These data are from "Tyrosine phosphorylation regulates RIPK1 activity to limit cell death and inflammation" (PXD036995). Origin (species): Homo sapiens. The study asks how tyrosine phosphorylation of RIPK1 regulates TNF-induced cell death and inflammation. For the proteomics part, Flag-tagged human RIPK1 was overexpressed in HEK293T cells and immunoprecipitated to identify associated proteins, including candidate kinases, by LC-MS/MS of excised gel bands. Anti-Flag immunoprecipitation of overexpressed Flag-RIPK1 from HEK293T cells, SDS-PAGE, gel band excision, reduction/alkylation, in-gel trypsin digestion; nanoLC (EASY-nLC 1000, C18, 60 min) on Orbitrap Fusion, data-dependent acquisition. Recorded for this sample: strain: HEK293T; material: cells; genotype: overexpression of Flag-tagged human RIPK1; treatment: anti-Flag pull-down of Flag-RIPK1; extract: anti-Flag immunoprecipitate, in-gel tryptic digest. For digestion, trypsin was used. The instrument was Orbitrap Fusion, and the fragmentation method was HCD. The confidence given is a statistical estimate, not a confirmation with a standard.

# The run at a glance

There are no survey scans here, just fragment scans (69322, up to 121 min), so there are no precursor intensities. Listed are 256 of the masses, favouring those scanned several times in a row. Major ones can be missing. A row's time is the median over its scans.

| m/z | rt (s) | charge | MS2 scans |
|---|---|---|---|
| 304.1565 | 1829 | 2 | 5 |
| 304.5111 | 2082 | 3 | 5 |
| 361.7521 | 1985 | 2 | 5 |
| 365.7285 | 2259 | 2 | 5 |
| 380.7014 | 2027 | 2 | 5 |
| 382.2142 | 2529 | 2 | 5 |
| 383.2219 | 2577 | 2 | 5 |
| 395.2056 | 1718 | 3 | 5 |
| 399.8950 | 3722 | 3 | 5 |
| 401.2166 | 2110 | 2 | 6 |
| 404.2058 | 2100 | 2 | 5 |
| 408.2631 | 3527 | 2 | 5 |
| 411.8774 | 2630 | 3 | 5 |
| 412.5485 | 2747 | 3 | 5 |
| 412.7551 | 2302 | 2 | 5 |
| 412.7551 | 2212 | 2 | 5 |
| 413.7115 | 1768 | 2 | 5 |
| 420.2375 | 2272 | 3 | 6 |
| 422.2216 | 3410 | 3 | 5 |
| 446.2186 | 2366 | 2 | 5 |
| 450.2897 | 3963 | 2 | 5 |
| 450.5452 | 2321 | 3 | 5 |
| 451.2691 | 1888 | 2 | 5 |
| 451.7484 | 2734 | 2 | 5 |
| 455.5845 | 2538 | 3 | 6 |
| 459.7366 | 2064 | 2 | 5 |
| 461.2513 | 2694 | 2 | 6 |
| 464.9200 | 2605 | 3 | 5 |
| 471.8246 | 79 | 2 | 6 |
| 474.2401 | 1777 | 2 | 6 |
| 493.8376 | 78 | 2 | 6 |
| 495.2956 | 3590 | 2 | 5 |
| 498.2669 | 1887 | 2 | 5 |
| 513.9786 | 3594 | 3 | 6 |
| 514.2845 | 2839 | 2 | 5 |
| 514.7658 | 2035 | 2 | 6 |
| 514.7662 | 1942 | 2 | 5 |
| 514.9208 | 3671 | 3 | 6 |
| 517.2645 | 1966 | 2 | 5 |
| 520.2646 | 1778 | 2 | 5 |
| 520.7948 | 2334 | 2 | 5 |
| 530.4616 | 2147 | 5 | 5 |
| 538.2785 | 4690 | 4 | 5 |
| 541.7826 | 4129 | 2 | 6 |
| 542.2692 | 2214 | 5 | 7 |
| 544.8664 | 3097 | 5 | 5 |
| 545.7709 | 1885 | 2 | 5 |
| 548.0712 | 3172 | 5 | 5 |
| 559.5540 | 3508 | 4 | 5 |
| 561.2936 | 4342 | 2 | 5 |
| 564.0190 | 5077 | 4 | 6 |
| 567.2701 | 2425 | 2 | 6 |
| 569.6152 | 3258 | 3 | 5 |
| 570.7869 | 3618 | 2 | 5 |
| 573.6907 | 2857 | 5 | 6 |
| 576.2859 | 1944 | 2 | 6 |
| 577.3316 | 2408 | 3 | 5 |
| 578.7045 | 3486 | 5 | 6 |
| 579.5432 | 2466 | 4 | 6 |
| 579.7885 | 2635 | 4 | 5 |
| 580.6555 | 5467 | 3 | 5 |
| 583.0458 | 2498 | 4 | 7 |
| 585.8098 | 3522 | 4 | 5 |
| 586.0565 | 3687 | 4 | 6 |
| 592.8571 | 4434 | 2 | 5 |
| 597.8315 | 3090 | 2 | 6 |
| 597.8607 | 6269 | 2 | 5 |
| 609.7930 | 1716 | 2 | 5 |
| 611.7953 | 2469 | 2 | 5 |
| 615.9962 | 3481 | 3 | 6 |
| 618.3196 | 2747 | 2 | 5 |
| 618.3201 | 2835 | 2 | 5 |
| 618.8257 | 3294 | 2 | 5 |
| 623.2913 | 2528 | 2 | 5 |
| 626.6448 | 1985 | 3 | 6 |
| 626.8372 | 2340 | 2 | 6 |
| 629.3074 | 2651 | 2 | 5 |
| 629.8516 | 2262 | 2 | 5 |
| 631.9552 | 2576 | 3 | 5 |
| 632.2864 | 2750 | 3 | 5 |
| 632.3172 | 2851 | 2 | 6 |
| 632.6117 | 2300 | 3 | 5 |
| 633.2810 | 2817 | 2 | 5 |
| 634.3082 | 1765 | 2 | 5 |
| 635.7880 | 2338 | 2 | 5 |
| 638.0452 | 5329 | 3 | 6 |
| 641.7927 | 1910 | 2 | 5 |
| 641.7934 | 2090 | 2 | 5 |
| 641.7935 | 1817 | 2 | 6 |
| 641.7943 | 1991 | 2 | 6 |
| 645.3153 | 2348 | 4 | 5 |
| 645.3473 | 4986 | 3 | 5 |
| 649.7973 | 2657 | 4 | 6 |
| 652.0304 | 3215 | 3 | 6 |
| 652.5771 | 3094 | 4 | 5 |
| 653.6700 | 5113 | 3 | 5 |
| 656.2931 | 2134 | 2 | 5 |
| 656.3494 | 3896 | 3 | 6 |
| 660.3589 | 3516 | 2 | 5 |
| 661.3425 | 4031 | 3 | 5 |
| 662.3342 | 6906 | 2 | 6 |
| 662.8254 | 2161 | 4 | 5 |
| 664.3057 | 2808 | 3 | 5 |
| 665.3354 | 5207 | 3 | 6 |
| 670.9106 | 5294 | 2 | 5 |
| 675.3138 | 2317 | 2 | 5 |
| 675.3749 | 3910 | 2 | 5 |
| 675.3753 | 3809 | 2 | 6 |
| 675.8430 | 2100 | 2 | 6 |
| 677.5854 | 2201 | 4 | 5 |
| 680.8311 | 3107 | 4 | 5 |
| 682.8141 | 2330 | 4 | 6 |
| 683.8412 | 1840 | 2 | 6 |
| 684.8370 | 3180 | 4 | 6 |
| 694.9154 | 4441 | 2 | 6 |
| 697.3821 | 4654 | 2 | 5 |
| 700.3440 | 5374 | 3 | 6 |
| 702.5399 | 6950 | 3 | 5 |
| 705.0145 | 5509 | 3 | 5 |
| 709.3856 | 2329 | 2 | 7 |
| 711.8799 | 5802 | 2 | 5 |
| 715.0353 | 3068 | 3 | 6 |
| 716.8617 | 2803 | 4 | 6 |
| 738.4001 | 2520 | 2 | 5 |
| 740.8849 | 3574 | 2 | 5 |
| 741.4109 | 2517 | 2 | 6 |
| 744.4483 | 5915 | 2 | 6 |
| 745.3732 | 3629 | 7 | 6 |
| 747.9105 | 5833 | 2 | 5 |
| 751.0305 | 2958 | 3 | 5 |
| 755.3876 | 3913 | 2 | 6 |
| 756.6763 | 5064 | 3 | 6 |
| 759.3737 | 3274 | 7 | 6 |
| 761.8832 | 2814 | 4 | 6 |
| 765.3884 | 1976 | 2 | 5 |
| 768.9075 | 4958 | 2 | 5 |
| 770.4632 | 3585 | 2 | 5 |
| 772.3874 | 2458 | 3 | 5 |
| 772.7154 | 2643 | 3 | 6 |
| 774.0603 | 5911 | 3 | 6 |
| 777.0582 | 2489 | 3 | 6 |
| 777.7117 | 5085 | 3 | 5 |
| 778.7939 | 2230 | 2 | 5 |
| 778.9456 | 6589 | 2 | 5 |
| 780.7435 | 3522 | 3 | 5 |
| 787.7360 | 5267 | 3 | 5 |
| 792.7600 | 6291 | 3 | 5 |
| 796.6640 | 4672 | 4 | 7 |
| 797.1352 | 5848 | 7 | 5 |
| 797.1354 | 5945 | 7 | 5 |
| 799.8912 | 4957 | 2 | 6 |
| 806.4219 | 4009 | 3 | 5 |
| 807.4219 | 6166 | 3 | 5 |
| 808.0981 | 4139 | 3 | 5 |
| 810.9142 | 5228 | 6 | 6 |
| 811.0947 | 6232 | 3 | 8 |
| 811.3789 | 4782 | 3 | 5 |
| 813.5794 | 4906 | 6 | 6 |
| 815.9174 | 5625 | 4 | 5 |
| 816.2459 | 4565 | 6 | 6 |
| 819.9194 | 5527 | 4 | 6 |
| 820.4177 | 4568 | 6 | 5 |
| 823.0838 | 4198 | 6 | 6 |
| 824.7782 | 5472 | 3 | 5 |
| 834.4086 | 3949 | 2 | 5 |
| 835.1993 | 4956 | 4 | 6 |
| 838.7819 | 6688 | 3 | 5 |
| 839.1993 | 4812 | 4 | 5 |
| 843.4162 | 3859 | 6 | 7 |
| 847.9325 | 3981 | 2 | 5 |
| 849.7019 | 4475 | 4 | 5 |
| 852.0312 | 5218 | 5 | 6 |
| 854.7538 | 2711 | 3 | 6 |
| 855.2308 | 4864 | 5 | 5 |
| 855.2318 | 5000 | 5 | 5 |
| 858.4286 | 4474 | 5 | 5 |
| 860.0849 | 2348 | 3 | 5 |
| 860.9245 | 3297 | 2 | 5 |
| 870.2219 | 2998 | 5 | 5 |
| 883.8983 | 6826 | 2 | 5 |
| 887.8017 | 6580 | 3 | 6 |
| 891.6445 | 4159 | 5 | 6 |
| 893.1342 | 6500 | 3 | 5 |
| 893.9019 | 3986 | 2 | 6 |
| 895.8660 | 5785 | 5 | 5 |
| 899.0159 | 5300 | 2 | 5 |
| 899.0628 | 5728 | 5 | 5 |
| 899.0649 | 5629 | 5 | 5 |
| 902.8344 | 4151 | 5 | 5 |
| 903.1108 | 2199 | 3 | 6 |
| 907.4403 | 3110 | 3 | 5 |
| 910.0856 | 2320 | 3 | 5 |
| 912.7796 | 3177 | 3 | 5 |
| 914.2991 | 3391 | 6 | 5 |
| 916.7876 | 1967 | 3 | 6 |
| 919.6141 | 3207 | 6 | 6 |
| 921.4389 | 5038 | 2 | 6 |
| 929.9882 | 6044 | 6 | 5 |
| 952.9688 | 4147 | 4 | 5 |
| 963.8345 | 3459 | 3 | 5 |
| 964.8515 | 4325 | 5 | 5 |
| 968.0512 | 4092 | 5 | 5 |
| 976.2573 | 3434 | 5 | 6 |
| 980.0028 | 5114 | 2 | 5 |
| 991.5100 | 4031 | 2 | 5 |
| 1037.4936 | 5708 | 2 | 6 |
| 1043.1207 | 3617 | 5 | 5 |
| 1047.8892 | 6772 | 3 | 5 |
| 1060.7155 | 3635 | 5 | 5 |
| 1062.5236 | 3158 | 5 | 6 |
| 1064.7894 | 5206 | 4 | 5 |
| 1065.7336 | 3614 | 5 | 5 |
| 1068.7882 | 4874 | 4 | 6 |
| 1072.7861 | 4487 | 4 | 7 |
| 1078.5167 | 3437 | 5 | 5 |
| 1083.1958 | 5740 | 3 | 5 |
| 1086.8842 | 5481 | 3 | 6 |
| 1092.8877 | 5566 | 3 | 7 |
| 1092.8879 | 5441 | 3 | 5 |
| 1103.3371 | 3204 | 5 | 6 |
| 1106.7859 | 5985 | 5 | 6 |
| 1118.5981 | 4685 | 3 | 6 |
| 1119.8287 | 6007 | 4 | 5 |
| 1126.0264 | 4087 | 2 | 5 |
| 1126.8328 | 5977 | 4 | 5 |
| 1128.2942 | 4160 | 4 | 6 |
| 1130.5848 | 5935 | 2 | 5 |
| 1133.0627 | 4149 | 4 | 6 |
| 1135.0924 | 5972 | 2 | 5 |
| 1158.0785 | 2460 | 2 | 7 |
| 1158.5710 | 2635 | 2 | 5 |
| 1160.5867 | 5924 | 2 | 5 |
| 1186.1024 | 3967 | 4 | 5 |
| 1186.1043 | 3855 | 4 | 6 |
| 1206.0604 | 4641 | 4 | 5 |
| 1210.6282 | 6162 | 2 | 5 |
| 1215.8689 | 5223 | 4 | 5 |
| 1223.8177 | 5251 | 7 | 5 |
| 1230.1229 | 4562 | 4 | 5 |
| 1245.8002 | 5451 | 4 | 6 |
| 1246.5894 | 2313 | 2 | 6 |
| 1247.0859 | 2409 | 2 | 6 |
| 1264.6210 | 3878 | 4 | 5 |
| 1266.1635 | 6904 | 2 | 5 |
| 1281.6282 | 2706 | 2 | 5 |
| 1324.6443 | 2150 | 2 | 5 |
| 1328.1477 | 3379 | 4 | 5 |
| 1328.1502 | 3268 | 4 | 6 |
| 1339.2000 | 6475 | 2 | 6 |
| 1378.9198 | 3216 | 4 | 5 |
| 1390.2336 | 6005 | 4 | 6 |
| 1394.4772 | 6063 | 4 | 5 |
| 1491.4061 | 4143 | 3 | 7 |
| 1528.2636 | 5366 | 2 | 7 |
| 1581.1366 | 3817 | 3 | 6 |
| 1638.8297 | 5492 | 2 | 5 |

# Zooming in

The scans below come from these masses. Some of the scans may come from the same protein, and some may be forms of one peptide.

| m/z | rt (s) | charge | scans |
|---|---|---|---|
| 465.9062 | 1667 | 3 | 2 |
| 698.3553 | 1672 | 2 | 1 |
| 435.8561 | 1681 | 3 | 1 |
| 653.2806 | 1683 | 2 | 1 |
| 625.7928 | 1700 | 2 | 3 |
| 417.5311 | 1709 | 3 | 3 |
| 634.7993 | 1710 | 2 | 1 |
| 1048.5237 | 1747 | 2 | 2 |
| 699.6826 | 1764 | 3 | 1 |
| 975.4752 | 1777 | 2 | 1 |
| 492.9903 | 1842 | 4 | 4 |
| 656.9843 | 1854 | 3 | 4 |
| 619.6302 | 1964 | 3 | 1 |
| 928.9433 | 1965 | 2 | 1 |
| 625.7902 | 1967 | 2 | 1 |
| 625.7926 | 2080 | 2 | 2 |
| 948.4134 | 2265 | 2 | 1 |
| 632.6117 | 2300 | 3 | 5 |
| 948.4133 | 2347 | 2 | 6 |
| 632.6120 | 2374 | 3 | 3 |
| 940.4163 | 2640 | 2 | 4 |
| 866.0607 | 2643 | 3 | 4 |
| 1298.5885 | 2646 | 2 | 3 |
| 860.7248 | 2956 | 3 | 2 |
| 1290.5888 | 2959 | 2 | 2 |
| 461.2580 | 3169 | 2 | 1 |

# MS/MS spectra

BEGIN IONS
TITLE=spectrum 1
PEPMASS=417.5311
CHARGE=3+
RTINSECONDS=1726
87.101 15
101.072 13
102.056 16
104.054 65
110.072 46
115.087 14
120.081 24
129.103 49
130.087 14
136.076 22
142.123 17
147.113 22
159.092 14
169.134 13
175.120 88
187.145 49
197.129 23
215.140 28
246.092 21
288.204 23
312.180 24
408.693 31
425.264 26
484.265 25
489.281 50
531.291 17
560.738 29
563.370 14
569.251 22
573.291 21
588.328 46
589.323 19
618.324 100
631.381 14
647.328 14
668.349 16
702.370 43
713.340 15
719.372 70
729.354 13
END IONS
Proposed peptide: no reliable match

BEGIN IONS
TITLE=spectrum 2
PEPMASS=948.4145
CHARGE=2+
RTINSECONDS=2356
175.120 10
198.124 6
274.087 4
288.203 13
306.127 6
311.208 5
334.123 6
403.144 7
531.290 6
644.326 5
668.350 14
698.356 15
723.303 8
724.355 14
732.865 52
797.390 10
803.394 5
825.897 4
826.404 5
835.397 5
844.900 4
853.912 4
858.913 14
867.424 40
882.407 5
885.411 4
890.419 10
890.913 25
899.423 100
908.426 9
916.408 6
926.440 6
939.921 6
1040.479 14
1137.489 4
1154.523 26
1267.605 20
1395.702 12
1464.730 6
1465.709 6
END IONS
Proposed peptide: M[+15.9949]WS[+79.9663]KLNNEEHNELR - probable, 85%; MW[+15.9949]S[+79.9663]KLNNEEHNELR - outside chance, 15%
The fragments leave the site open.
Source protein: Receptor-interacting serine/threonine-protein kinase 1 (RIPK1, Q13546)
Ion assignments (top candidate):
- 899.423: p-98^2
- 732.865: y12-98^2
- 1154.523: y9
- 1267.605: y10
- 698.356: y11^2
- 1040.479: y8
- 668.350: y5
- 288.203: y2
- 1395.702: y11
- 797.390: y6
- 175.120: y1
- 908.426: y7-18
- 403.144: b3-98
- 306.127: a2
- 1464.730: y12-98
- 334.123: b2
- 916.408: p-64^2
- 531.290: y4
- 926.440: y7
- 644.326: b5-98
- 1137.489: y9-17

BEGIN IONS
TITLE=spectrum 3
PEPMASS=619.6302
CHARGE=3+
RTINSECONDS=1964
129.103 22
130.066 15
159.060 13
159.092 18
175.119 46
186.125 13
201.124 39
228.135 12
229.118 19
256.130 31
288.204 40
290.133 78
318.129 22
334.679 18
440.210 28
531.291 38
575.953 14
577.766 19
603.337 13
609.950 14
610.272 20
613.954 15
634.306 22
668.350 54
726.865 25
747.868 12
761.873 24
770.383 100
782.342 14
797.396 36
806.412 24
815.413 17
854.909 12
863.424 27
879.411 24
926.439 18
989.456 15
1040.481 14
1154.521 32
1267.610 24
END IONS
Compared with scan 2, the neutral mass is about 38.95 Da lighter. Shared peaks include scan 2's y2, y4, y5, y6, y7, y8, y9 and y10.
Proposed peptide: MWSK[+57.0215]LNNEEHNELR - probable, 90%
Source protein: Receptor-interacting serine/threonine-protein kinase 1 (RIPK1, Q13546)
Ion assignments:
- 770.383: y12^2
- 290.133: a2
- 668.350: y5
- 175.119: y1
- 288.204: y2
- 531.291: y4
- 797.396: y6
- 1154.521: y9
- 863.424: y13^2
- 726.865: y11^2
- 1267.610: y10
- 761.873: y12-17^2
- 318.129: b2
- 634.306: y10^2
- 577.766: y9^2
- 334.679: y5^2
- 159.092: imm(W)
- 926.439: y7
- 613.954: p-17^3
- 1040.481: y8
- 575.953: y13^3
- 854.909: y13-17^2
- 228.135: int LN

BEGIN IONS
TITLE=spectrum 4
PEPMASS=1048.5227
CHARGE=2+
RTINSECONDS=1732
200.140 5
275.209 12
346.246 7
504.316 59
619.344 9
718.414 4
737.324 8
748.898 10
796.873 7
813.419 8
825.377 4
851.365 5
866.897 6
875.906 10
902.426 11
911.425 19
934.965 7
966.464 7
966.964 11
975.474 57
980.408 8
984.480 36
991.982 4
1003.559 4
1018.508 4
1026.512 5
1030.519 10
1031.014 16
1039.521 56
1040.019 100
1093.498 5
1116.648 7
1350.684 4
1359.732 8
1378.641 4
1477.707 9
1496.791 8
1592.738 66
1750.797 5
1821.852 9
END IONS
Proposed peptide: LNNEEHNELREVDGTAKK - secure, 99%
Source protein: Receptor-interacting serine/threonine-protein kinase 1 (RIPK1, Q13546)
Ion assignments:
- 1040.019: p-17^2
- 1592.738: b13
- 504.316: y5
- 975.474: b17^2
- 1039.521: p-18^2
- 911.425: b16^2
- 275.209: y2
- 966.964: b17-17^2
- 902.426: b16-18^2
- 875.906: b15^2
- 748.898: y13^2
- 1821.852: b16
- 1477.707: b12
- 619.344: y6
- 1496.791: y13
- 737.324: b6
- 1359.732: y12
- 813.419: y14^2
- 980.408: b8
- 1116.648: y10
- 346.246: y3
- 934.965: y16^2
- 796.873: b13^2
- 966.464: b17-18^2
- 866.897: b15-18^2
- 200.140: a2
- 851.365: b7
- 1750.797: b15
- 1093.498: b9
- 991.982: y17^2
- 718.414: y7
- 825.377: b14^2
- 1003.559: y9
- 1378.641: b11

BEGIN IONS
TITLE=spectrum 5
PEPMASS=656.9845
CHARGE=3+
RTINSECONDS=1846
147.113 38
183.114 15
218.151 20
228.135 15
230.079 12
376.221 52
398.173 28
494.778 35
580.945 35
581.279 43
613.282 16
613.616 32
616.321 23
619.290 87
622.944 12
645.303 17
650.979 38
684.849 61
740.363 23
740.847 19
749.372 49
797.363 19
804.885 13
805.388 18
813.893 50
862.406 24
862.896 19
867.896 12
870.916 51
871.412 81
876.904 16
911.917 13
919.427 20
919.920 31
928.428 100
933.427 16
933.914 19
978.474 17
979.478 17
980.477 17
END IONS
Relative to scan 4, the neutral mass is about 127.10 Da lighter. Moved by the same mass, divided by the ion's charge: scan 4's b17^2 to 911.917 (b16^2 here), y16^2 to 871.412 (y15^2 here), y17^2 to 928.428 (y16^2 here).
Proposed peptide: LNN[+0.9840]EEHNELREVDGTAK - probable, 90%; LN[+0.9840]NEEHNELREVDGTAK - outside chance, 10%
The fragments leave the site open.
Source protein: Receptor-interacting serine/threonine-protein kinase 1 (RIPK1, Q13546)
Ion assignments (top candidate):
- 928.428: y16^2
- 619.290: y16^3
- 871.412: y15^2
- 684.849: y12^2
- 376.221: y4
- 813.893: y14^2
- 749.372: y13^2
- 147.113: y1
- 650.979: p-18^3
- 494.778: y9^2
- 919.920: y16-17^2
- 862.406: y15-18^2
- 616.321: y11^2
- 740.363: y13-18^2
- 218.151: y2
- 919.427: y16-18^2
- 797.363: b13^2
- 862.896: y15-17^2
- 805.388: y14-18^2 isotope
- 228.135: b2
- 911.917: b16^2
- 804.885: y14-18^2
- 230.079: int NN[+0.9840]

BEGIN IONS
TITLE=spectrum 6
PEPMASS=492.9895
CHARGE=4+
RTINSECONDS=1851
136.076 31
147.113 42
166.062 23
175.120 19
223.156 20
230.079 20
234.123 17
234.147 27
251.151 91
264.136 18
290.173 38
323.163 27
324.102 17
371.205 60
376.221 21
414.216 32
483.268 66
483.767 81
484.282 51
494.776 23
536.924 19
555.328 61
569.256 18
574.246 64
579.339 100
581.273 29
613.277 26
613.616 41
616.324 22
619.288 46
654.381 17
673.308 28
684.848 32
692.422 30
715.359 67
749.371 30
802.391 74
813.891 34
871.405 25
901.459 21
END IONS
Same neutral mass as scan 5, in a different charge state and at about the same time. The peaks in common include scan 5's y4, y9^2, y11^2, y12^2, y13^2, y14^2, y15^2 and y16^3.
Proposed peptide: LNN[+0.9840]EEHNELREVDGTAK - favoured, 65%; LN[+0.9840]NEEHNELREVDGTAK - outside chance, 35%
The fragments leave the site open.
Source protein: Receptor-interacting serine/threonine-protein kinase 1 (RIPK1, Q13546)
Ion assignments (top candidate):
- 619.288: y16^3
- 147.113: y1
- 813.891: y14^2
- 684.848: y12^2
- 749.371: y13^2
- 581.273: y15^3
- 871.405: y15^2
- 494.776: y9^2
- 616.324: y11^2
- 376.221: y4

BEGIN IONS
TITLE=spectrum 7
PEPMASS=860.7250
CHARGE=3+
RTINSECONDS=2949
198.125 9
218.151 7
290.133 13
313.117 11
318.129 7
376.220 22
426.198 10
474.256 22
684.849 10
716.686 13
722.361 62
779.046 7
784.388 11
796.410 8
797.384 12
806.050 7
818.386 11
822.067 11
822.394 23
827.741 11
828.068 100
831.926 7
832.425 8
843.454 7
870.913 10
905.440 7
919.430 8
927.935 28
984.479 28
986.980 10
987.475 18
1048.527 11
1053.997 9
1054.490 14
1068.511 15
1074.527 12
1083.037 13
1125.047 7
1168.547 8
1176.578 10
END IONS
Relative to scan 5, the neutral mass is about 611.22 Da heavier. The peaks in common include that scan's y2, y4 and y12^2.
Proposed peptide: MWS[+79.9663]KLNNEEHNELREVDGTAK - probable, 90%
Source protein: Receptor-interacting serine/threonine-protein kinase 1 (RIPK1, Q13546)
Ion assignments:
- 828.068: p-98^3
- 927.935: y16^2
- 984.479: y17^2
- 376.220: y4
- 1054.490: b17-98^2 isotope
- 290.133: a2
- 1083.037: y19-98^2
- 1048.527: y18^2
- 684.849: y12^2
- 870.913: y15^2
- 1053.997: b17-98^2
- 1168.547: b20-98^2
- 919.430: y16-17^2
- 218.151: y2
- 318.129: b2

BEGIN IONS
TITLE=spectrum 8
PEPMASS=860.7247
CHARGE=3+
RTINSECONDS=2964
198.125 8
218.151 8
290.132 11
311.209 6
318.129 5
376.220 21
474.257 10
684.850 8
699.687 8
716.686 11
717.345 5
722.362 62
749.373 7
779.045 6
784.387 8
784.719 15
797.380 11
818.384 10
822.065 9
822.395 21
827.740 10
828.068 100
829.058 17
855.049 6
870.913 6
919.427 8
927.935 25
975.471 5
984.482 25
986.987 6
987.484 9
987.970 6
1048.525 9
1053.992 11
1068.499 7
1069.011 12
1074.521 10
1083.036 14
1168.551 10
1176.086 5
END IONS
Same precursor as scan 7 and at about the same time. Recurring here: scan 7's b2, y2, y4, y12^2, y15^2, y16^2, y17^2 and y18^2.
Proposed peptide: MWS[+79.9663]KLNNEEHNELREVDGTAK - secure, 98%
Source protein: Receptor-interacting serine/threonine-protein kinase 1 (RIPK1, Q13546)
Ion assignments:
- 828.068: p-98^3
- 984.482: y17^2
- 927.935: y16^2
- 376.220: y4
- 1083.036: y19-98^2
- 290.132: a2
- 1053.992: b17-98^2
- 1168.551: b20-98^2
- 1048.525: y18^2
- 684.850: y12^2
- 919.427: y16-17^2
- 218.151: y2
- 749.373: y13^2
- 870.913: y15^2
- 855.049: p-17^3
- 318.129: b2
- 975.471: y17-18^2
- 1176.086: y20-98^2

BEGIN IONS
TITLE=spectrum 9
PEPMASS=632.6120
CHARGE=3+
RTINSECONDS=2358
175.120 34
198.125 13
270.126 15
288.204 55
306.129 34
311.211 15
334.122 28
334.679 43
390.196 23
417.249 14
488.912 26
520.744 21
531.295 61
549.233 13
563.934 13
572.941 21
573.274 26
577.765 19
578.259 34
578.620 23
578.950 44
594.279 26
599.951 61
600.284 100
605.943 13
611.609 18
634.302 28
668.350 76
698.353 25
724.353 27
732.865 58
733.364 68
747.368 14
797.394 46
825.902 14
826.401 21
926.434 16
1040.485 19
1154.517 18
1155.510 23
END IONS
Same neutral mass as scan 2, at another charge and at about the same time. Shared peaks include that scan's y2, y4, y5, y6, y7, y8, y9 and y11^2.
Proposed peptide: M[+15.9949]WS[+79.9663]KLNNEEHNELR - probable, 95%
Source protein: Receptor-interacting serine/threonine-protein kinase 1 (RIPK1, Q13546)
Ion assignments:
- 600.284: p-98^3 isotope
- 668.350: y5
- 733.364: y12-98^2 isotope
- 531.295: y4
- 599.951: p-98^3
- 732.865: y12-98^2
- 288.204: y2
- 797.394: y6
- 334.679: y5^2
- 306.129: a2
- 175.120: y1
- 334.122: b2
- 634.302: y10^2
- 698.353: y11^2
- 390.196: y6-18^2
- 826.401: y13-98^2 isotope
- 520.744: y8^2
- 1040.485: y8
- 577.765: y9^2
- 1154.517: y9
- 926.434: y7
- 270.126: b2-64
- 417.249: y3
- 825.902: y13-98^2

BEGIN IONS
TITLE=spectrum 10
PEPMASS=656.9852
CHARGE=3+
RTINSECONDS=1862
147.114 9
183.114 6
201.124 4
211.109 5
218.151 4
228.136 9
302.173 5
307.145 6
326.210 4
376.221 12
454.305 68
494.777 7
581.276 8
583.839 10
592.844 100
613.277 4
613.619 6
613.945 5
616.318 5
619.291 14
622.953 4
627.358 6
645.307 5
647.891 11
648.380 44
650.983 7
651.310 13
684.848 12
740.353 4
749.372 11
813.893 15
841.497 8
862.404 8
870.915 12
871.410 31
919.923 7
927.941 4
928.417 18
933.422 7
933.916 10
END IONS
Same precursor as scan 5 and at about the same time. The peaks in common include that scan's y4, y9^2, y11^2, y12^2, y13^2, y14^2, y15^2 and y16^3.
Proposed peptide: LNN[+0.9840]EEHNELREVDGTAK - probable, 90%; LNNEEHNELREVDGTAK at M+1 - outside chance, 5%
Deamidation and a 13C precursor both add about 1 Da.
Source protein: Receptor-interacting serine/threonine-protein kinase 1 (RIPK1, Q13546)
Ion assignments (top candidate):
- 871.410: y15^2
- 813.893: y14^2
- 619.291: y16^3
- 651.310: p-17^3
- 684.848: y12^2
- 376.221: y4
- 749.372: y13^2
- 228.136: b2
- 147.114: y1
- 581.276: y15^3
- 862.404: y15-18^2
- 650.983: p-18^3
- 494.777: y9^2
- 919.923: y16-17^2
- 302.173: y3-17
- 616.318: y11^2
- 211.109: b2-17
- 201.124: y2-17
- 218.151: y2

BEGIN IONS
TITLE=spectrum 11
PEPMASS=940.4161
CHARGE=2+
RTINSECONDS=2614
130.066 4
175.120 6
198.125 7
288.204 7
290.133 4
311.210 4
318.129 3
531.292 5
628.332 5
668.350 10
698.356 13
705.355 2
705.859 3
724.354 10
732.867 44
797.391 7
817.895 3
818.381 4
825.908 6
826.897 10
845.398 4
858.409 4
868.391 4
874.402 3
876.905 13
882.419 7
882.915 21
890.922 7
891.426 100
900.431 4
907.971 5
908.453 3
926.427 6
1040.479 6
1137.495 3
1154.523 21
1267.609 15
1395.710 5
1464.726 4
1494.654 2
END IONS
Relative to scan 9, this peptide measures about 16.00 Da lighter. Recurring here: scan 9's y1, y2, y4, y5, y6, y8, y9 and y11^2. Shifted by that mass: scan 9's b2 to 318.129.
Proposed peptide: MWS[+79.9663]KLNNEEHNELR - secure, 99%
Source protein: Receptor-interacting serine/threonine-protein kinase 1 (RIPK1, Q13546)
Ion assignments:
- 891.426: p-98^2
- 732.867: y12-98^2
- 1154.523: y9
- 1267.609: y10
- 698.356: y11^2
- 668.350: y5
- 797.391: y6
- 288.204: y2
- 1040.479: y8
- 175.120: y1
- 825.908: y13-98^2
- 1395.710: y11
- 628.332: b5-98
- 531.292: y4
- 1464.726: y12-98
- 290.133: a2
- 1137.495: y9-17
- 318.129: b2
- 1494.654: b12-98

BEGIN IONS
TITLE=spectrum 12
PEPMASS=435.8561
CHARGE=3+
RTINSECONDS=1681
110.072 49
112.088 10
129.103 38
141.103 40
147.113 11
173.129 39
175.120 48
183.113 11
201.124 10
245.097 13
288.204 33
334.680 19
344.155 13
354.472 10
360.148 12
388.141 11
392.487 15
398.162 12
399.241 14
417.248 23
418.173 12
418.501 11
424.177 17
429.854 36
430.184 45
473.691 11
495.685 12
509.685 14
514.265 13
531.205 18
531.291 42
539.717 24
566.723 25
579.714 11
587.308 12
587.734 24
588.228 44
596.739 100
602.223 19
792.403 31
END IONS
Relative to scan 3, this peptide measures about 551.32 Da lighter. The peaks in common include scan 3's y1, y2, y4 and y5^2.
Proposed peptide: LNNEEHNELR plus a calcium ion in place of two protons (+37.947 Da), site not determined - probable, 90%
Source protein: Receptor-interacting serine/threonine-protein kinase 1 (RIPK1, Q13546)
Ion assignments:
- 596.739: y9^2
- 110.072: imm(H)
- 175.120: y1
- 430.184: p-17^3
- 588.228: y9-17^2
- 531.291: y4
- 429.854: p-18^3
- 288.204: y2
- 587.734: y9-18^2
- 539.717: y8^2
- 417.248: y3
- 334.680: y5^2
- 531.205: y8-17^2
- 399.241: y3-18
- 509.685: b8^2
- 514.265: y4-17
- 360.148: y8^3
- 418.173: y6^2
- 398.162: y9^3
- 473.691: y7-18^2
- 388.141: b6^2
- 112.088: imm(R-17)

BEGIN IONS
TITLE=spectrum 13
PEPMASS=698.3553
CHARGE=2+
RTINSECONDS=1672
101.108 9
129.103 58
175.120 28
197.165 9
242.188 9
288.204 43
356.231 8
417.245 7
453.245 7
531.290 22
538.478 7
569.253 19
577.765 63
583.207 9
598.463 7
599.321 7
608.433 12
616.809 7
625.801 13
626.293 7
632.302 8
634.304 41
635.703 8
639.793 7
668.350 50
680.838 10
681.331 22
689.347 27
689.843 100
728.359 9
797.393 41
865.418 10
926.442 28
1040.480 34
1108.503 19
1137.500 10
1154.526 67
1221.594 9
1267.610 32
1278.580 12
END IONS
Compared with scan 3, the neutral mass is about 461.17 Da lighter. Recurring here: that scan's y5, y6, y7, y8, y9, y9^2, y10 and y10^2.
Proposed peptide: KLNNEEHNELR - secure, 99%
Source protein: Receptor-interacting serine/threonine-protein kinase 1 (RIPK1, Q13546)
Ion assignments:
- 689.843: p-17^2
- 1154.526: y9
- 577.765: y9^2
- 668.350: y5
- 288.204: y2
- 797.393: y6
- 634.304: y10^2
- 1040.480: y8
- 1267.610: y10
- 926.442: y7
- 175.120: y1
- 689.347: p-18^2
- 531.290: y4
- 569.253: y9-17^2
- 1108.503: b9
- 625.801: y10-17^2
- 865.418: b7
- 1137.500: y9-17
- 1221.594: b10
- 101.108: a1
- 242.188: b2
- 728.359: b6
- 356.231: b3
- 417.245: y3
- 453.245: b4-17
- 599.321: b5

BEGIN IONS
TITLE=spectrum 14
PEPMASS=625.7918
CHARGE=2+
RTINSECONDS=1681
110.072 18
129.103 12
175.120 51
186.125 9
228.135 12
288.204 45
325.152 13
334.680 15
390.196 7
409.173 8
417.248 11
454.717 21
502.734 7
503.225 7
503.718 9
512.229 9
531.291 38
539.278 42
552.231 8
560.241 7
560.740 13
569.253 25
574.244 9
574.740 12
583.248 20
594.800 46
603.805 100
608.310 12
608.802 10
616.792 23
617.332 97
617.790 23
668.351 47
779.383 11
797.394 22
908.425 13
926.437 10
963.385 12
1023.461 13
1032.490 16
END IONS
Against scan 12, this peptide measures about 54.98 Da lighter. Shared peaks include that scan's y1, y2, y3, y4 and y5^2. Shifted by that mass, divided by the ion's charge: that scan's y8^2 to 512.229, y9^2 to 569.253.
Proposed peptide: LNN[-17.0265]EEHNELR - favoured, 75%; something unlisted - outside chance, 25%
Source protein: Receptor-interacting serine/threonine-protein kinase 1 (RIPK1, Q13546), if the peptide is right
Ion assignments:
- 175.120: y1
- 668.351: y5
- 288.204: y2
- 531.291: y4
- 569.253: y9^2
- 616.792: p-18^2
- 797.394: y6
- 454.717: y7-18^2
- 110.072: imm(H)
- 334.680: y5^2
- 325.152: b3
- 1023.461: y8
- 560.740: y9-17^2
- 908.425: y7-18
- 228.135: b2
- 963.385: b8
- 779.383: y6-18
- 417.248: y3
- 926.437: y7
- 512.229: y8^2
- 503.718: y8-17^2
- 503.225: y8-18^2
- 390.196: y6-18^2

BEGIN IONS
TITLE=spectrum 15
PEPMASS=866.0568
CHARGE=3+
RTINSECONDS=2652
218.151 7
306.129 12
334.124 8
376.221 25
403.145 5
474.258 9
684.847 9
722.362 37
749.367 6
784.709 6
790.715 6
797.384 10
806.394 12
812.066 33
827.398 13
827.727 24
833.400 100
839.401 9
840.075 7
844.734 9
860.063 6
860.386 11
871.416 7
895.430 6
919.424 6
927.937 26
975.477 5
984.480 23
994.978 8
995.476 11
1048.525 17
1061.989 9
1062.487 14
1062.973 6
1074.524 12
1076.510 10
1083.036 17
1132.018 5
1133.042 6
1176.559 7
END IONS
Against scan 7, this peptide measures about 16.00 Da heavier. The peaks in common include scan 7's y2, y4, y12^2, y16^2, y17^2 and y18^2. Shifted by that mass: that scan's b2 to 334.124.
Proposed peptide: M[+15.9949]WS[+79.9663]KLNNEEHNELREVDGTAK - uncertain, 60%; MW[+15.9949]S[+79.9663]KLNNEEHNELREVDGTAK - outside chance, 30%
The fragments leave the site open.
Source protein: Receptor-interacting serine/threonine-protein kinase 1 (RIPK1, Q13546)
Ion assignments (top candidate):
- 833.400: p-98^3
- 927.937: y16^2
- 376.221: y4
- 984.480: y17^2
- 1083.036: y19-98^2
- 1048.525: y18^2
- 1062.487: b17-98^2 isotope
- 306.129: a2
- 860.386: p-17^3
- 1061.989: b17-98^2
- 684.847: y12^2
- 334.124: b2
- 1176.559: b20-98^2
- 218.151: y2
- 749.367: y13^2
- 860.063: p-18^3
- 919.424: y16-17^2
- 975.477: y17-18^2
- 403.145: b3-98
- 1132.018: y19^2

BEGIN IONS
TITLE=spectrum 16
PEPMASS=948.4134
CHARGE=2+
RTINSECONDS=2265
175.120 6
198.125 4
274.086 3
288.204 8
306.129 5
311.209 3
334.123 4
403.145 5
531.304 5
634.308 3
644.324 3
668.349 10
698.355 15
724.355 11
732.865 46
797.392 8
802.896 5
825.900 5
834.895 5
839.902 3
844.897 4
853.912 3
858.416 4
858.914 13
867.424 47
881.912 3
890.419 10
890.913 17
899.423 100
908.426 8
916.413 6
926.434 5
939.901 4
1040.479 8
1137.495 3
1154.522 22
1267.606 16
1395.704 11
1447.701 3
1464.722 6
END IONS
Same neutral mass as scan 9, in a different charge state, but 2 min earlier. Recurring here: scan 9's y2, y5, y6, y7, y8, y9, y10^2 and y11^2.
Proposed peptide: M[+15.9949]WS[+79.9663]KLNNEEHNELR - probable, 90%; MW[+15.9949]S[+79.9663]KLNNEEHNELR - outside chance, 10%
The fragments leave the site open.
Source protein: Receptor-interacting serine/threonine-protein kinase 1 (RIPK1, Q13546)
Ion assignments (top candidate):
- 899.423: p-98^2
- 732.865: y12-98^2
- 1154.522: y9
- 1267.606: y10
- 698.355: y11^2
- 1395.704: y11
- 668.349: y5
- 797.392: y6
- 1040.479: y8
- 288.204: y2
- 908.426: y7-18
- 1464.722: y12-98
- 175.120: y1
- 916.413: p-64^2
- 306.129: a2
- 403.145: b3-98
- 825.900: y13-98^2
- 926.434: y7
- 939.901: p-17^2
- 334.123: b2
- 644.324: b5-98
- 1137.495: y9-17
- 634.308: y10^2

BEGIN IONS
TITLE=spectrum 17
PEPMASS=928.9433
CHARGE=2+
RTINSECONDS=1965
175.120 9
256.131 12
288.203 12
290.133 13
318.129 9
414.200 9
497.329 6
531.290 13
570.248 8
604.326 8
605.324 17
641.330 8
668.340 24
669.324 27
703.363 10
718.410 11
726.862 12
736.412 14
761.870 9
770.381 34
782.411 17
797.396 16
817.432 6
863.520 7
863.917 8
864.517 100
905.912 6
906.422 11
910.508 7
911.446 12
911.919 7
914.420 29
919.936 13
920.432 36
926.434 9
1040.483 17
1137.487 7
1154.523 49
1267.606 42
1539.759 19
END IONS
Same neutral mass as scan 3, in a different charge state and at about the same time. The peaks in common include scan 3's y4, y6, y7, y8, y9, y10, y11^2 and y12^2.
Proposed peptide: MWSK[+57.0215]LNNEEHNELR - probable, 90%
Source protein: Receptor-interacting serine/threonine-protein kinase 1 (RIPK1, Q13546)
Ion assignments:
- 1154.523: y9
- 1267.606: y10
- 920.432: p-17^2
- 770.381: y12^2
- 914.420: b7-17
- 1539.759: y12
- 1040.483: y8
- 797.396: y6
- 919.936: p-18^2
- 531.290: y4
- 290.133: a2
- 288.203: y2
- 726.862: y11^2
- 703.363: b5
- 175.120: y1
- 926.434: y7
- 761.870: y12-17^2
- 318.129: b2
- 1137.487: y9-17

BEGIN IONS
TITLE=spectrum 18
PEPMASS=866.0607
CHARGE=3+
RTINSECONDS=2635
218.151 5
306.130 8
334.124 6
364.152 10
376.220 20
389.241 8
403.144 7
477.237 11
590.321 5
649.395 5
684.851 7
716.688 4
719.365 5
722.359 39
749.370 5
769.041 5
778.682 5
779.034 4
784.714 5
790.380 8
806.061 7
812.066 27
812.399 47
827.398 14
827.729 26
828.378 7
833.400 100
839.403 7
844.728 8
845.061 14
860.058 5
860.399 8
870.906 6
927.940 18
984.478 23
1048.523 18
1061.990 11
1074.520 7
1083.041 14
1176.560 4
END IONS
Compared with scan 7, the neutral mass is about 16.01 Da heavier. Shared peaks include that scan's y2, y4, y12^2, y15^2, y16^2, y17^2 and y18^2.
Proposed peptide: M[+15.9949]WS[+79.9663]KLNNEEHNELREVDGTAK - favoured, 75%; MW[+15.9949]S[+79.9663]KLNNEEHNELREVDGTAK - outside chance, 25%
The fragments leave the site open.
Source protein: Receptor-interacting serine/threonine-protein kinase 1 (RIPK1, Q13546)
Ion assignments (top candidate):
- 833.400: p-98^3
- 984.478: y17^2
- 376.220: y4
- 1048.523: y18^2
- 927.940: y16^2
- 1083.041: y19-98^2
- 845.061: p-64^3 isotope
- 1061.990: b17-98^2
- 860.399: p-18^3 isotope
- 844.728: p-64^3
- 306.130: a2
- 403.144: b3-98
- 684.851: y12^2
- 870.906: y15^2
- 334.124: b2
- 590.321: y6
- 719.365: y7
- 218.151: y2
- 749.370: y13^2
- 860.058: p-18^3

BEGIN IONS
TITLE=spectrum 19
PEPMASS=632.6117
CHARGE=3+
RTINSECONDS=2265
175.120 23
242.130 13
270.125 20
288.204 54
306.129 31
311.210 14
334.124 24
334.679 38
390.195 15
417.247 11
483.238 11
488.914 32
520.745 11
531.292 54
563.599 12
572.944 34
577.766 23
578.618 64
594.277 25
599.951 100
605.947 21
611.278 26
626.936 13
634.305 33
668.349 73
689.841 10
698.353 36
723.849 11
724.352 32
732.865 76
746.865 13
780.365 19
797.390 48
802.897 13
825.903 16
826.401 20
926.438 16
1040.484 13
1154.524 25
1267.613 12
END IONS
The same precursor as scan 9, but 2 min earlier. The peaks in common include scan 9's y6, y7, y8, y8^2, y9, y9^2, y10^2 and y11^2.
Proposed peptide: M[+15.9949]WS[+79.9663]KLNNEEHNELR - probable, 95%
Source protein: Receptor-interacting serine/threonine-protein kinase 1 (RIPK1, Q13546)
Ion assignments:
- 599.951: p-98^3
- 732.865: y12-98^2
- 668.349: y5
- 531.292: y4
- 288.204: y2
- 797.390: y6
- 334.679: y5^2
- 698.353: y11^2
- 634.305: y10^2
- 306.129: a2
- 611.278: p-64^3
- 1154.524: y9
- 334.124: b2
- 577.766: y9^2
- 175.120: y1
- 826.401: y13-98^2 isotope
- 270.125: b2-64
- 780.365: y6-17
- 926.438: y7
- 825.903: y13-98^2
- 390.195: y6-18^2
- 1040.484: y8
- 626.936: p-17^3
- 1267.613: y10
- 417.247: y3
- 520.745: y8^2
- 689.841: y11-17^2

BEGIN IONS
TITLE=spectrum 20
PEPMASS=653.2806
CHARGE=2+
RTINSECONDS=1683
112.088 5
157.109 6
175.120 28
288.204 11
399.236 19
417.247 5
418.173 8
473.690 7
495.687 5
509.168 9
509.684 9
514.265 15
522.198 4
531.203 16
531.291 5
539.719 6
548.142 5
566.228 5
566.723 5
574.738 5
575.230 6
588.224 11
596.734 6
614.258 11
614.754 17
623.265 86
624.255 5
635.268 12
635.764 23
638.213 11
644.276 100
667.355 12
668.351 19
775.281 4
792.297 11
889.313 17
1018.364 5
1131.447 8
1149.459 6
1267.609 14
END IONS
The same neutral mass as scan 12, at another charge and at about the same time. A modification may sit on another residue here, which would move the fragments between the two sites. Recurring here: scan 12's b8^2, y1, y2, y3, y4, y8^2 and y9^2.
Proposed peptide: LNNEEHNELR with a calcium ion in place of two protons (+37.947 Da); the site is not settled - probable, 90%
Source protein: Receptor-interacting serine/threonine-protein kinase 1 (RIPK1, Q13546)
Ion assignments:
- 644.276: p-18^2
- 175.120: y1
- 668.351: y5
- 399.236: y3-18
- 889.313: b7
- 531.203: y8-17^2
- 514.265: y4-17
- 588.224: y9-17^2
- 288.204: y2
- 638.213: b5
- 509.168: b4
- 509.684: b8^2
- 1131.447: b9
- 473.690: y7-18^2
- 596.734: y9^2
- 539.719: y8^2
- 157.109: y1-18
- 112.088: imm(R-17)
- 531.291: y4
- 566.228: b9^2
- 1018.364: b8
- 417.247: y3
- 548.142: int NE[+37.9469]EH
- 775.281: b6

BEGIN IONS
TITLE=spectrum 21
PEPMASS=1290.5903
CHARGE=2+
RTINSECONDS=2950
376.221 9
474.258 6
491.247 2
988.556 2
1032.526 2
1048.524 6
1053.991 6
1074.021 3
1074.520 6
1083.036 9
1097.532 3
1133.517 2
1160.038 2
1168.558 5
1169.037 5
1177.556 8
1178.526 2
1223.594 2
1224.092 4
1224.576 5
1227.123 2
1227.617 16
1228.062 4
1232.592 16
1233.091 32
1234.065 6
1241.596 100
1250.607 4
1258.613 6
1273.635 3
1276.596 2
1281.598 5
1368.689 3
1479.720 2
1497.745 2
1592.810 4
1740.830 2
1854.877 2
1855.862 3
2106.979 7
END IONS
Against scan 11, this peptide measures about 700.35 Da heavier. Shifted by that mass: scan 11's y2 to 988.556 (y9 here), y5 to 1368.689 (y12 here), y6 to 1497.745 (y13 here), y8 to 1740.830 (y15 here), y9 to 1854.877 (y16 here).
Proposed peptide: MWS[+79.9663]KLNNEEHNELREVDGTAK - secure, 98%
Source protein: Receptor-interacting serine/threonine-protein kinase 1 (RIPK1, Q13546)
Ion assignments:
- 1241.596: p-98^2
- 376.221: y4
- 1083.036: y19-98^2
- 2106.979: b17-98
- 1048.524: y18^2
- 1053.991: b17-98^2
- 1281.598: p-18^2
- 1168.558: b20-98^2
- 1368.689: y12
- 1740.830: y15
- 1854.877: y16
- 1497.745: y13
- 491.247: y5
- 1479.720: y13-18
- 988.556: y9

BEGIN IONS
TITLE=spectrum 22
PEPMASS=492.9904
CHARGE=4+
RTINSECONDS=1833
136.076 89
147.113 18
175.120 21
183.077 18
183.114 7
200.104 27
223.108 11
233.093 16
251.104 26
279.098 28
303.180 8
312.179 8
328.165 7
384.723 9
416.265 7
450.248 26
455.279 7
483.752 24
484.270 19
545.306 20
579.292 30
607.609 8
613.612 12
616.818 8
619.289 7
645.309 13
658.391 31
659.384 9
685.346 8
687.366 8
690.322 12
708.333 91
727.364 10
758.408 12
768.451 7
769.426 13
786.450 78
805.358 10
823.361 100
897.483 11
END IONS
Proposed peptide: LNNEEHN[+0.9840]ELREVDGTAK - uncertain, 55%; something unlisted - uncertain, 45%
Source protein: Receptor-interacting serine/threonine-protein kinase 1 (RIPK1, Q13546), if the peptide is right
Ion assignments:
- 147.113: y1
- 690.322: b11^2
- 616.818: y11^2
- 685.346: y12^2
- 619.289: y16^3

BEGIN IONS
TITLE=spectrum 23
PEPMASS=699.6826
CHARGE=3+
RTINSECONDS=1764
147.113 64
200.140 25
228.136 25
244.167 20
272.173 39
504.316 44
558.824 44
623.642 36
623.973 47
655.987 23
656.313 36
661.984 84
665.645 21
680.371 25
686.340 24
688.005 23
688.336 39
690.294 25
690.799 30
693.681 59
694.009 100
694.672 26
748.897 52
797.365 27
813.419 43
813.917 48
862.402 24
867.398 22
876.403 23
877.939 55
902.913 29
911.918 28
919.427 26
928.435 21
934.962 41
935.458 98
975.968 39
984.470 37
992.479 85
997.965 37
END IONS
Compared with scan 4, the neutral mass is about 1.00 Da heavier. Recurring here: scan 4's y5, y13^2 and y14^2. Moved by the same mass, divided by the ion's charge: that scan's b13^2 to 797.365, b15^2 to 876.403, b16^2 to 911.918, b17^2 to 975.968, y16^2 to 935.458.
Proposed peptide: LNN[+0.9840]EEHNELREVDGTAKK - probable, 90%; LN[+0.9840]NEEHNELREVDGTAKK - outside chance, 5%
The fragments leave the site open.
Source protein: Receptor-interacting serine/threonine-protein kinase 1 (RIPK1, Q13546)
Ion assignments (top candidate):
- 694.009: p-17^3
- 935.458: y16^2
- 992.479: y17^2
- 661.984: y17^3
- 147.113: y1
- 693.681: p-18^3
- 877.939: y15^2
- 748.897: y13^2
- 813.917: y14^2 isotope
- 623.973: y16^3
- 504.316: y5
- 558.824: y10^2
- 813.419: y14^2
- 975.968: b17^2
- 902.913: b16-18^2
- 911.918: b16^2
- 797.365: b13^2
- 200.140: a2
- 680.371: y12^2
- 228.136: b2
- 876.403: b15^2
- 867.398: b15-18^2

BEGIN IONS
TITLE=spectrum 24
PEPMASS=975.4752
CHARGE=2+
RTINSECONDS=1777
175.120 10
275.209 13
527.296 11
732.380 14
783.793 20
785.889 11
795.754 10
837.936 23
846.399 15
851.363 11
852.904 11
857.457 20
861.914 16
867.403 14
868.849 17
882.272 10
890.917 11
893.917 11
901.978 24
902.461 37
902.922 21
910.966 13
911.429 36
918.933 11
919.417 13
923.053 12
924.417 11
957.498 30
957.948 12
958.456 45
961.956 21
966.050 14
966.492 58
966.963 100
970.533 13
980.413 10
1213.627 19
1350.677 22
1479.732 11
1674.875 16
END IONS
Proposed peptide: LNNEEHNELREVD[-18.0106]GTAK - outside chance, 15%; LNNEEHNELREVDGT[-18.0106]AK - outside chance, 10%; LNNEEHNELRE[-18.0106]VDGTAK - outside chance, 10%; something unlisted - favoured, 65%
The fragments leave the site open.
Source protein: Receptor-interacting serine/threonine-protein kinase 1 (RIPK1, Q13546), if the peptide is right
Ion assignments (top candidate):
- 966.963: p-17^2
- 1350.677: y12
- 857.457: y8
- 1213.627: y11
- 861.914: y15^2
- 970.533: y9
- 852.904: y15-18^2
- 893.917: b16-17^2
- 851.363: b7
- 1479.732: y13
- 918.933: y16^2
- 980.413: b8

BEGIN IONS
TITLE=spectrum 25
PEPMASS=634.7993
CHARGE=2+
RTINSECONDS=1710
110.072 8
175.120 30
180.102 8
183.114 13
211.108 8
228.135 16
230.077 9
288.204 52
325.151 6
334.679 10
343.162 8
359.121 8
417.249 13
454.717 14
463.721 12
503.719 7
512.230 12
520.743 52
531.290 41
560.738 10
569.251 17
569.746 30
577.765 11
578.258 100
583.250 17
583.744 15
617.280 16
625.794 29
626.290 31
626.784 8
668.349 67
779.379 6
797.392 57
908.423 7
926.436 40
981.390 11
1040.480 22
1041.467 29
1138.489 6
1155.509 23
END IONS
Compared with scan 5, the neutral mass is about 700.35 Da lighter. Shared peaks include that scan's b2. Shifted by that mass, divided by the ion's charge: that scan's y12^2 to 334.679 (y5^2 here), y14^2 to 463.721 (y7^2 here), y16^2 to 578.258 (y9^2 here).
Proposed peptide: LNN[+0.9840]EEHNELR - probable, 95%; LN[+0.9840]NEEHNELR - outside chance, 5%
The fragments leave the site open.
Source protein: Receptor-interacting serine/threonine-protein kinase 1 (RIPK1, Q13546)
Ion assignments (top candidate):
- 578.258: y9^2
- 668.349: y5
- 797.392: y6
- 288.204: y2
- 531.290: y4
- 926.436: y7
- 626.290: p-17^2
- 569.746: y9-17^2
- 175.120: y1
- 1041.467: y8
- 625.794: p-18^2
- 1155.509: y9
- 569.251: y9-18^2
- 228.135: b2
- 454.717: y7-18^2
- 417.249: y3
- 512.230: y8-18^2
- 463.721: y7^2
- 981.390: b8
- 334.679: y5^2
- 230.077: int NN[+0.9840]
- 359.121: int NN[+0.9840]E
- 110.072: imm(H)
- 343.162: b3
- 211.108: b2-17
- 908.423: y7-18
- 779.379: y6-18
- 1138.489: y9-17
- 325.151: b3-18

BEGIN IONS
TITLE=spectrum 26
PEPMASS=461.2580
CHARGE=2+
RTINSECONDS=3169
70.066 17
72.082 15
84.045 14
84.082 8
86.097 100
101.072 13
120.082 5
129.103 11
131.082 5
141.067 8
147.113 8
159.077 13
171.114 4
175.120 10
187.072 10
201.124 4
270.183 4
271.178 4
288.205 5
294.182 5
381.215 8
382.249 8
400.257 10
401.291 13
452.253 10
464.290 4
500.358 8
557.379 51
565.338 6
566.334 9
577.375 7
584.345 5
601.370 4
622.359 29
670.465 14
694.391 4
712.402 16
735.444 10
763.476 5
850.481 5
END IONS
Proposed peptide: ADLGLASFK - secure, 99%
Source protein: Receptor-interacting serine/threonine-protein kinase 1 (RIPK1, Q13546)
Ion assignments:
- 86.097: imm(L/I)
- 622.359: y6
- 159.077: a2
- 129.103: y1-18
- 735.444: y7
- 187.072: b2
- 452.253: y4
- 84.082: imm(K-17)
- 147.113: y1
- 381.215: y3
- 565.338: y5
- 120.082: imm(F)
- 294.182: y2
- 171.114: int LG

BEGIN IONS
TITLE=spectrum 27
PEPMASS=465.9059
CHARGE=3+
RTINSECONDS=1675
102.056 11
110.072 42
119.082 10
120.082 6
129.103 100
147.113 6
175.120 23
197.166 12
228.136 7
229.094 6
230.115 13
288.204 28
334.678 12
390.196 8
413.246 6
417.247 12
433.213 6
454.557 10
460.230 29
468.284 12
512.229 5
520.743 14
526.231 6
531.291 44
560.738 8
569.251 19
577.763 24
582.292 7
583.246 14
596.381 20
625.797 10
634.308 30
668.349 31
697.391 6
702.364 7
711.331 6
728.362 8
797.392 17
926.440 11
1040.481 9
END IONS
Same neutral mass as scan 13, in a different charge state and at about the same time. Shared peaks include scan 13's y3, y4, y5, y6, y7, y8, y9^2 and y10^2.
Proposed peptide: KLNNEEHNELR - secure, 99%
Source protein: Receptor-interacting serine/threonine-protein kinase 1 (RIPK1, Q13546)
Ion assignments:
- 531.291: y4
- 110.072: imm(H)
- 668.349: y5
- 634.308: y10^2
- 460.230: p-17^3
- 288.204: y2
- 577.763: y9^2
- 175.120: y1
- 569.251: y9-17^2
- 797.392: y6
- 520.743: y8^2
- 334.678: y5^2
- 417.247: y3
- 926.440: y7
- 102.056: imm(E)
- 625.797: y10-17^2
- 1040.481: y8
- 728.362: b6
- 390.196: y6-18^2
- 228.136: int LN
- 582.292: b5-17
- 711.331: b6-17
- 229.094: int NN
- 433.213: b7^2
- 512.229: y8-17^2

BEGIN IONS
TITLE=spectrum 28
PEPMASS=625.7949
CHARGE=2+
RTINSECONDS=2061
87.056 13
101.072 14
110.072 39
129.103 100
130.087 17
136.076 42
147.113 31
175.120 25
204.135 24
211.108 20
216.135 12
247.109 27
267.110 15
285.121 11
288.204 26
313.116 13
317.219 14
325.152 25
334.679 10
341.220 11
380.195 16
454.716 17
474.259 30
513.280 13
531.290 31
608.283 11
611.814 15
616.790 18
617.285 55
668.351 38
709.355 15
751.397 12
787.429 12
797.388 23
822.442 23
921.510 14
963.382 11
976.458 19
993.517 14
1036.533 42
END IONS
Compared with scan 25, this peptide measures about 18.01 Da lighter. Recurring here: scan 25's y1, y2, y4, y5, y5^2 and y6. Moved by the same mass: scan 25's b3 to 325.152, b8 to 963.382.
Proposed peptide: LN[-17.0265]NEEHNELR - uncertain, 60%; LNN[-17.0265]EEHNELR - outside chance, 10%; something unlisted - outside chance, 30%
The fragments leave the site open.
Source protein: Receptor-interacting serine/threonine-protein kinase 1 (RIPK1, Q13546), if the peptide is right
Ion assignments (top candidate):
- 617.285: p-17^2
- 110.072: imm(H)
- 668.351: y5
- 531.290: y4
- 288.204: y2
- 175.120: y1
- 325.152: b3
- 797.388: y6
- 211.108: b2
- 616.790: p-18^2
- 454.716: y7-18^2
- 513.280: y4-18
- 87.056: imm(N)
- 963.382: b8
- 334.679: y5^2

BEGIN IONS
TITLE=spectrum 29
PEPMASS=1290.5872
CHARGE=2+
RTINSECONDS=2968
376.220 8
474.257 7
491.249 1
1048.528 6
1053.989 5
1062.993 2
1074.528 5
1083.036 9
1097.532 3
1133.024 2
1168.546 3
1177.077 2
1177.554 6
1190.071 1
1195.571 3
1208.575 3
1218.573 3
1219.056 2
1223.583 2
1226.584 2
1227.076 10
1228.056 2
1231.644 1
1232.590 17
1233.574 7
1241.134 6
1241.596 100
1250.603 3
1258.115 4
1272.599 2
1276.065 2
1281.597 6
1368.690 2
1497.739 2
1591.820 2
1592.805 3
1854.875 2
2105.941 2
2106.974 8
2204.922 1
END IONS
The same precursor as scan 21 and at about the same time. The peaks in common include scan 21's y4, y5, y12, y13, y16 and y18^2.
Proposed peptide: MWS[+79.9663]KLNNEEHNELREVDGTAK - secure, 98%
Source protein: Receptor-interacting serine/threonine-protein kinase 1 (RIPK1, Q13546)
Ion assignments:
- 1241.596: p-98^2
- 1083.036: y19-98^2
- 376.220: y4
- 2106.974: b17-98
- 1281.597: p-18^2
- 1048.528: y18^2
- 1053.989: b17-98^2
- 1168.546: b20-98^2
- 1368.690: y12
- 1854.875: y16
- 1133.024: b19-98^2
- 1497.739: y13
- 1231.644: y11
- 491.249: y5
- 2204.922: b17

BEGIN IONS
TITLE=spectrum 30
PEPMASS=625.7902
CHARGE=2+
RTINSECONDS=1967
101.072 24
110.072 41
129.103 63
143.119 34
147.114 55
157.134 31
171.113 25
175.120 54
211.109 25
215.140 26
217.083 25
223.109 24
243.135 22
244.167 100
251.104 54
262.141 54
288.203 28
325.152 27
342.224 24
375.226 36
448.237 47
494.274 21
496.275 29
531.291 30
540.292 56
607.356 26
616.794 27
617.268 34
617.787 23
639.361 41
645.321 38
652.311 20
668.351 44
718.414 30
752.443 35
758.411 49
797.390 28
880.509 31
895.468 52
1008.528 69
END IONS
Proposed peptide: LN[-17.0265]NEEHNELR - outside chance, 30%; LNN[-17.0265]EEHNELR - outside chance, 5%; something unlisted - favoured, 65%
The fragments leave the site open.
Source protein: Receptor-interacting serine/threonine-protein kinase 1 (RIPK1, Q13546), if the peptide is right
Ion assignments (top candidate):
- 175.120: y1
- 668.351: y5
- 110.072: imm(H)
- 531.291: y4
- 797.390: y6
- 288.203: y2
- 325.152: b3
- 616.794: p-18^2
- 211.109: b2

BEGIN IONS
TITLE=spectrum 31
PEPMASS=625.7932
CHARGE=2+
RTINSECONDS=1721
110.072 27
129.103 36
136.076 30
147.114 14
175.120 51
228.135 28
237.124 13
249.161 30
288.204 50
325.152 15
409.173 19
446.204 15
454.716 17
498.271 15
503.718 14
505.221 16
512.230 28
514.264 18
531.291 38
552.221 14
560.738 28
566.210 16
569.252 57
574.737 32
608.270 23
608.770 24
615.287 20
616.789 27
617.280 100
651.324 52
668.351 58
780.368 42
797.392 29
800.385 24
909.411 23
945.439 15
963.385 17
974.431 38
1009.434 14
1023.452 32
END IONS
Proposed peptide: LNNEEHN[-17.0265]ELR - outside chance, 35%; LNN[-17.0265]EEHNELR - outside chance, 20%; something unlisted - uncertain, 45%
The fragments leave the site open.
Source protein: Receptor-interacting serine/threonine-protein kinase 1 (RIPK1, Q13546), if the peptide is right
Ion assignments (top candidate):
- 617.280: p-17^2
- 569.252: y9^2
- 651.324: y5
- 175.120: y1
- 288.204: y2
- 780.368: y6
- 1023.452: y8
- 560.738: y9-17^2
- 512.230: y8^2
- 228.135: b2
- 616.789: p-18^2
- 110.072: imm(H)
- 909.411: y7
- 514.264: y4
- 963.385: b8
- 446.204: y7-18^2
- 325.152: b3-17
- 503.718: y8-17^2

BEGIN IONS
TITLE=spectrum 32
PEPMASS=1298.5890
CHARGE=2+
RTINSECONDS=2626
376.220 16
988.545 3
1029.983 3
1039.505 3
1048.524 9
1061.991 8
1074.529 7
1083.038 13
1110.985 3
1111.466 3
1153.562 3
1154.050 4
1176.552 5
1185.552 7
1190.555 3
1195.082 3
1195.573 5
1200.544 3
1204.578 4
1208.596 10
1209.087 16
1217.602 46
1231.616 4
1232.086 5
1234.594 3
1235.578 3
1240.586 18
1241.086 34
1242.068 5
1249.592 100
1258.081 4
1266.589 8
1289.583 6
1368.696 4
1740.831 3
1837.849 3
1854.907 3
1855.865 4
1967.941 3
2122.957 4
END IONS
Relative to scan 21, the neutral mass is about 16.00 Da heavier. Recurring here: that scan's y4, y9, y12, y15 and y18^2.
Proposed peptide: M[+15.9949]WS[+79.9663]KLNNEEHNELREVDGTAK - favoured, 65%; MW[+15.9949]S[+79.9663]KLNNEEHNELREVDGTAK - outside chance, 20%
The fragments leave the site open.
Source protein: Receptor-interacting serine/threonine-protein kinase 1 (RIPK1, Q13546)
Ion assignments (top candidate):
- 1249.592: p-98^2
- 376.220: y4
- 1083.038: y19-98^2
- 1048.524: y18^2
- 1266.589: p-64^2
- 1061.991: b17-98^2
- 1289.583: p-18^2
- 1176.552: b20-98^2
- 1231.616: y11
- 1368.696: y12
- 2122.957: b17-98
- 1039.505: y18-18^2
- 1740.831: y15
- 1110.985: b17^2
- 1837.849: y16-17
- 988.545: y9
- 1967.941: y17

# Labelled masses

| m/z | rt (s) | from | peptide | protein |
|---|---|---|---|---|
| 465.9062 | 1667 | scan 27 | KLNNEEHNELR | RIPK1 |
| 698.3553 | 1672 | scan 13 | KLNNEEHNELR | RIPK1 |
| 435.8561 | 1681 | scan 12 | LNNEEHNELR with a calcium ion in place of two protons (+37.947 Da) (unlocalised) | RIPK1 |
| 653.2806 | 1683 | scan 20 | LNNEEHNELR + a calcium ion in place of two protons (+37.947 Da) (site open) | RIPK1 |
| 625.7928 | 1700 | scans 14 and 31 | LNN[-17.0265]EEHNELR (uncertain) | RIPK1, if the peptide is right |
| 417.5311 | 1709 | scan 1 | unassigned | - |
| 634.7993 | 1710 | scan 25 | LNN[+0.9840]EEHNELR (site uncertain) | RIPK1 |
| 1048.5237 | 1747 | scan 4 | LNNEEHNELREVDGTAKK | RIPK1 |
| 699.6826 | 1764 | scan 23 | LNN[+0.9840]EEHNELREVDGTAKK (site uncertain) | RIPK1 |
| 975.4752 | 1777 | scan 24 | LNNEEHNELREVD[-18.0106]GTAK (only a guess) | RIPK1, if the peptide is right |
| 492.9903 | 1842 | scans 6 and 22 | LNN[+0.9840]EEHNELREVDGTAK (site uncertain) | RIPK1 |
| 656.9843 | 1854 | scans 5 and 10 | LNN[+0.9840]EEHNELREVDGTAK | RIPK1 |
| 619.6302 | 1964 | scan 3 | MWSK[+57.0215]LNNEEHNELR | RIPK1 |
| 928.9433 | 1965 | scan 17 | MWSK[+57.0215]LNNEEHNELR | RIPK1 |
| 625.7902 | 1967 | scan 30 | LN[-17.0265]NEEHNELR (only a guess) | RIPK1, if the peptide is right |
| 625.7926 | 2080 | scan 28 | LN[-17.0265]NEEHNELR (uncertain) | RIPK1, if the peptide is right |
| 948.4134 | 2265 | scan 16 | M[+15.9949]WS[+79.9663]KLNNEEHNELR (site uncertain) | RIPK1 |
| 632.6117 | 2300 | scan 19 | M[+15.9949]WS[+79.9663]KLNNEEHNELR | RIPK1 |
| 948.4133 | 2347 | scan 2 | M[+15.9949]WS[+79.9663]KLNNEEHNELR (site uncertain) | RIPK1 |
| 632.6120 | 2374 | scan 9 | M[+15.9949]WS[+79.9663]KLNNEEHNELR | RIPK1 |
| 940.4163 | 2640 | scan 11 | MWS[+79.9663]KLNNEEHNELR | RIPK1 |
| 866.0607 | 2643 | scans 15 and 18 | M[+15.9949]WS[+79.9663]KLNNEEHNELREVDGTAK (site uncertain) | RIPK1 |
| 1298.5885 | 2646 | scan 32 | M[+15.9949]WS[+79.9663]KLNNEEHNELREVDGTAK (site uncertain) | RIPK1 |
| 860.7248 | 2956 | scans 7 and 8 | MWS[+79.9663]KLNNEEHNELREVDGTAK | RIPK1 |
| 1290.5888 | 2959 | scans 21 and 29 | MWS[+79.9663]KLNNEEHNELREVDGTAK | RIPK1 |
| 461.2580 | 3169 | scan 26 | ADLGLASFK | RIPK1 |

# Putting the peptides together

- Scans 2, 3, 4, 5, 6, 7, 8, 9, 10, 11, 12, 13, 15, 16, 17, 18, 19, 20, 21, 23, 25, 26, 27, 29 and 32: 7 peptides of Receptor-interacting serine/threonine-protein kinase 1 (RIPK1, Q13546). These scans cover residues 155-185 of its 671 residues. Scans 14, 22, 24, 28, 30 and 31 may belong here too.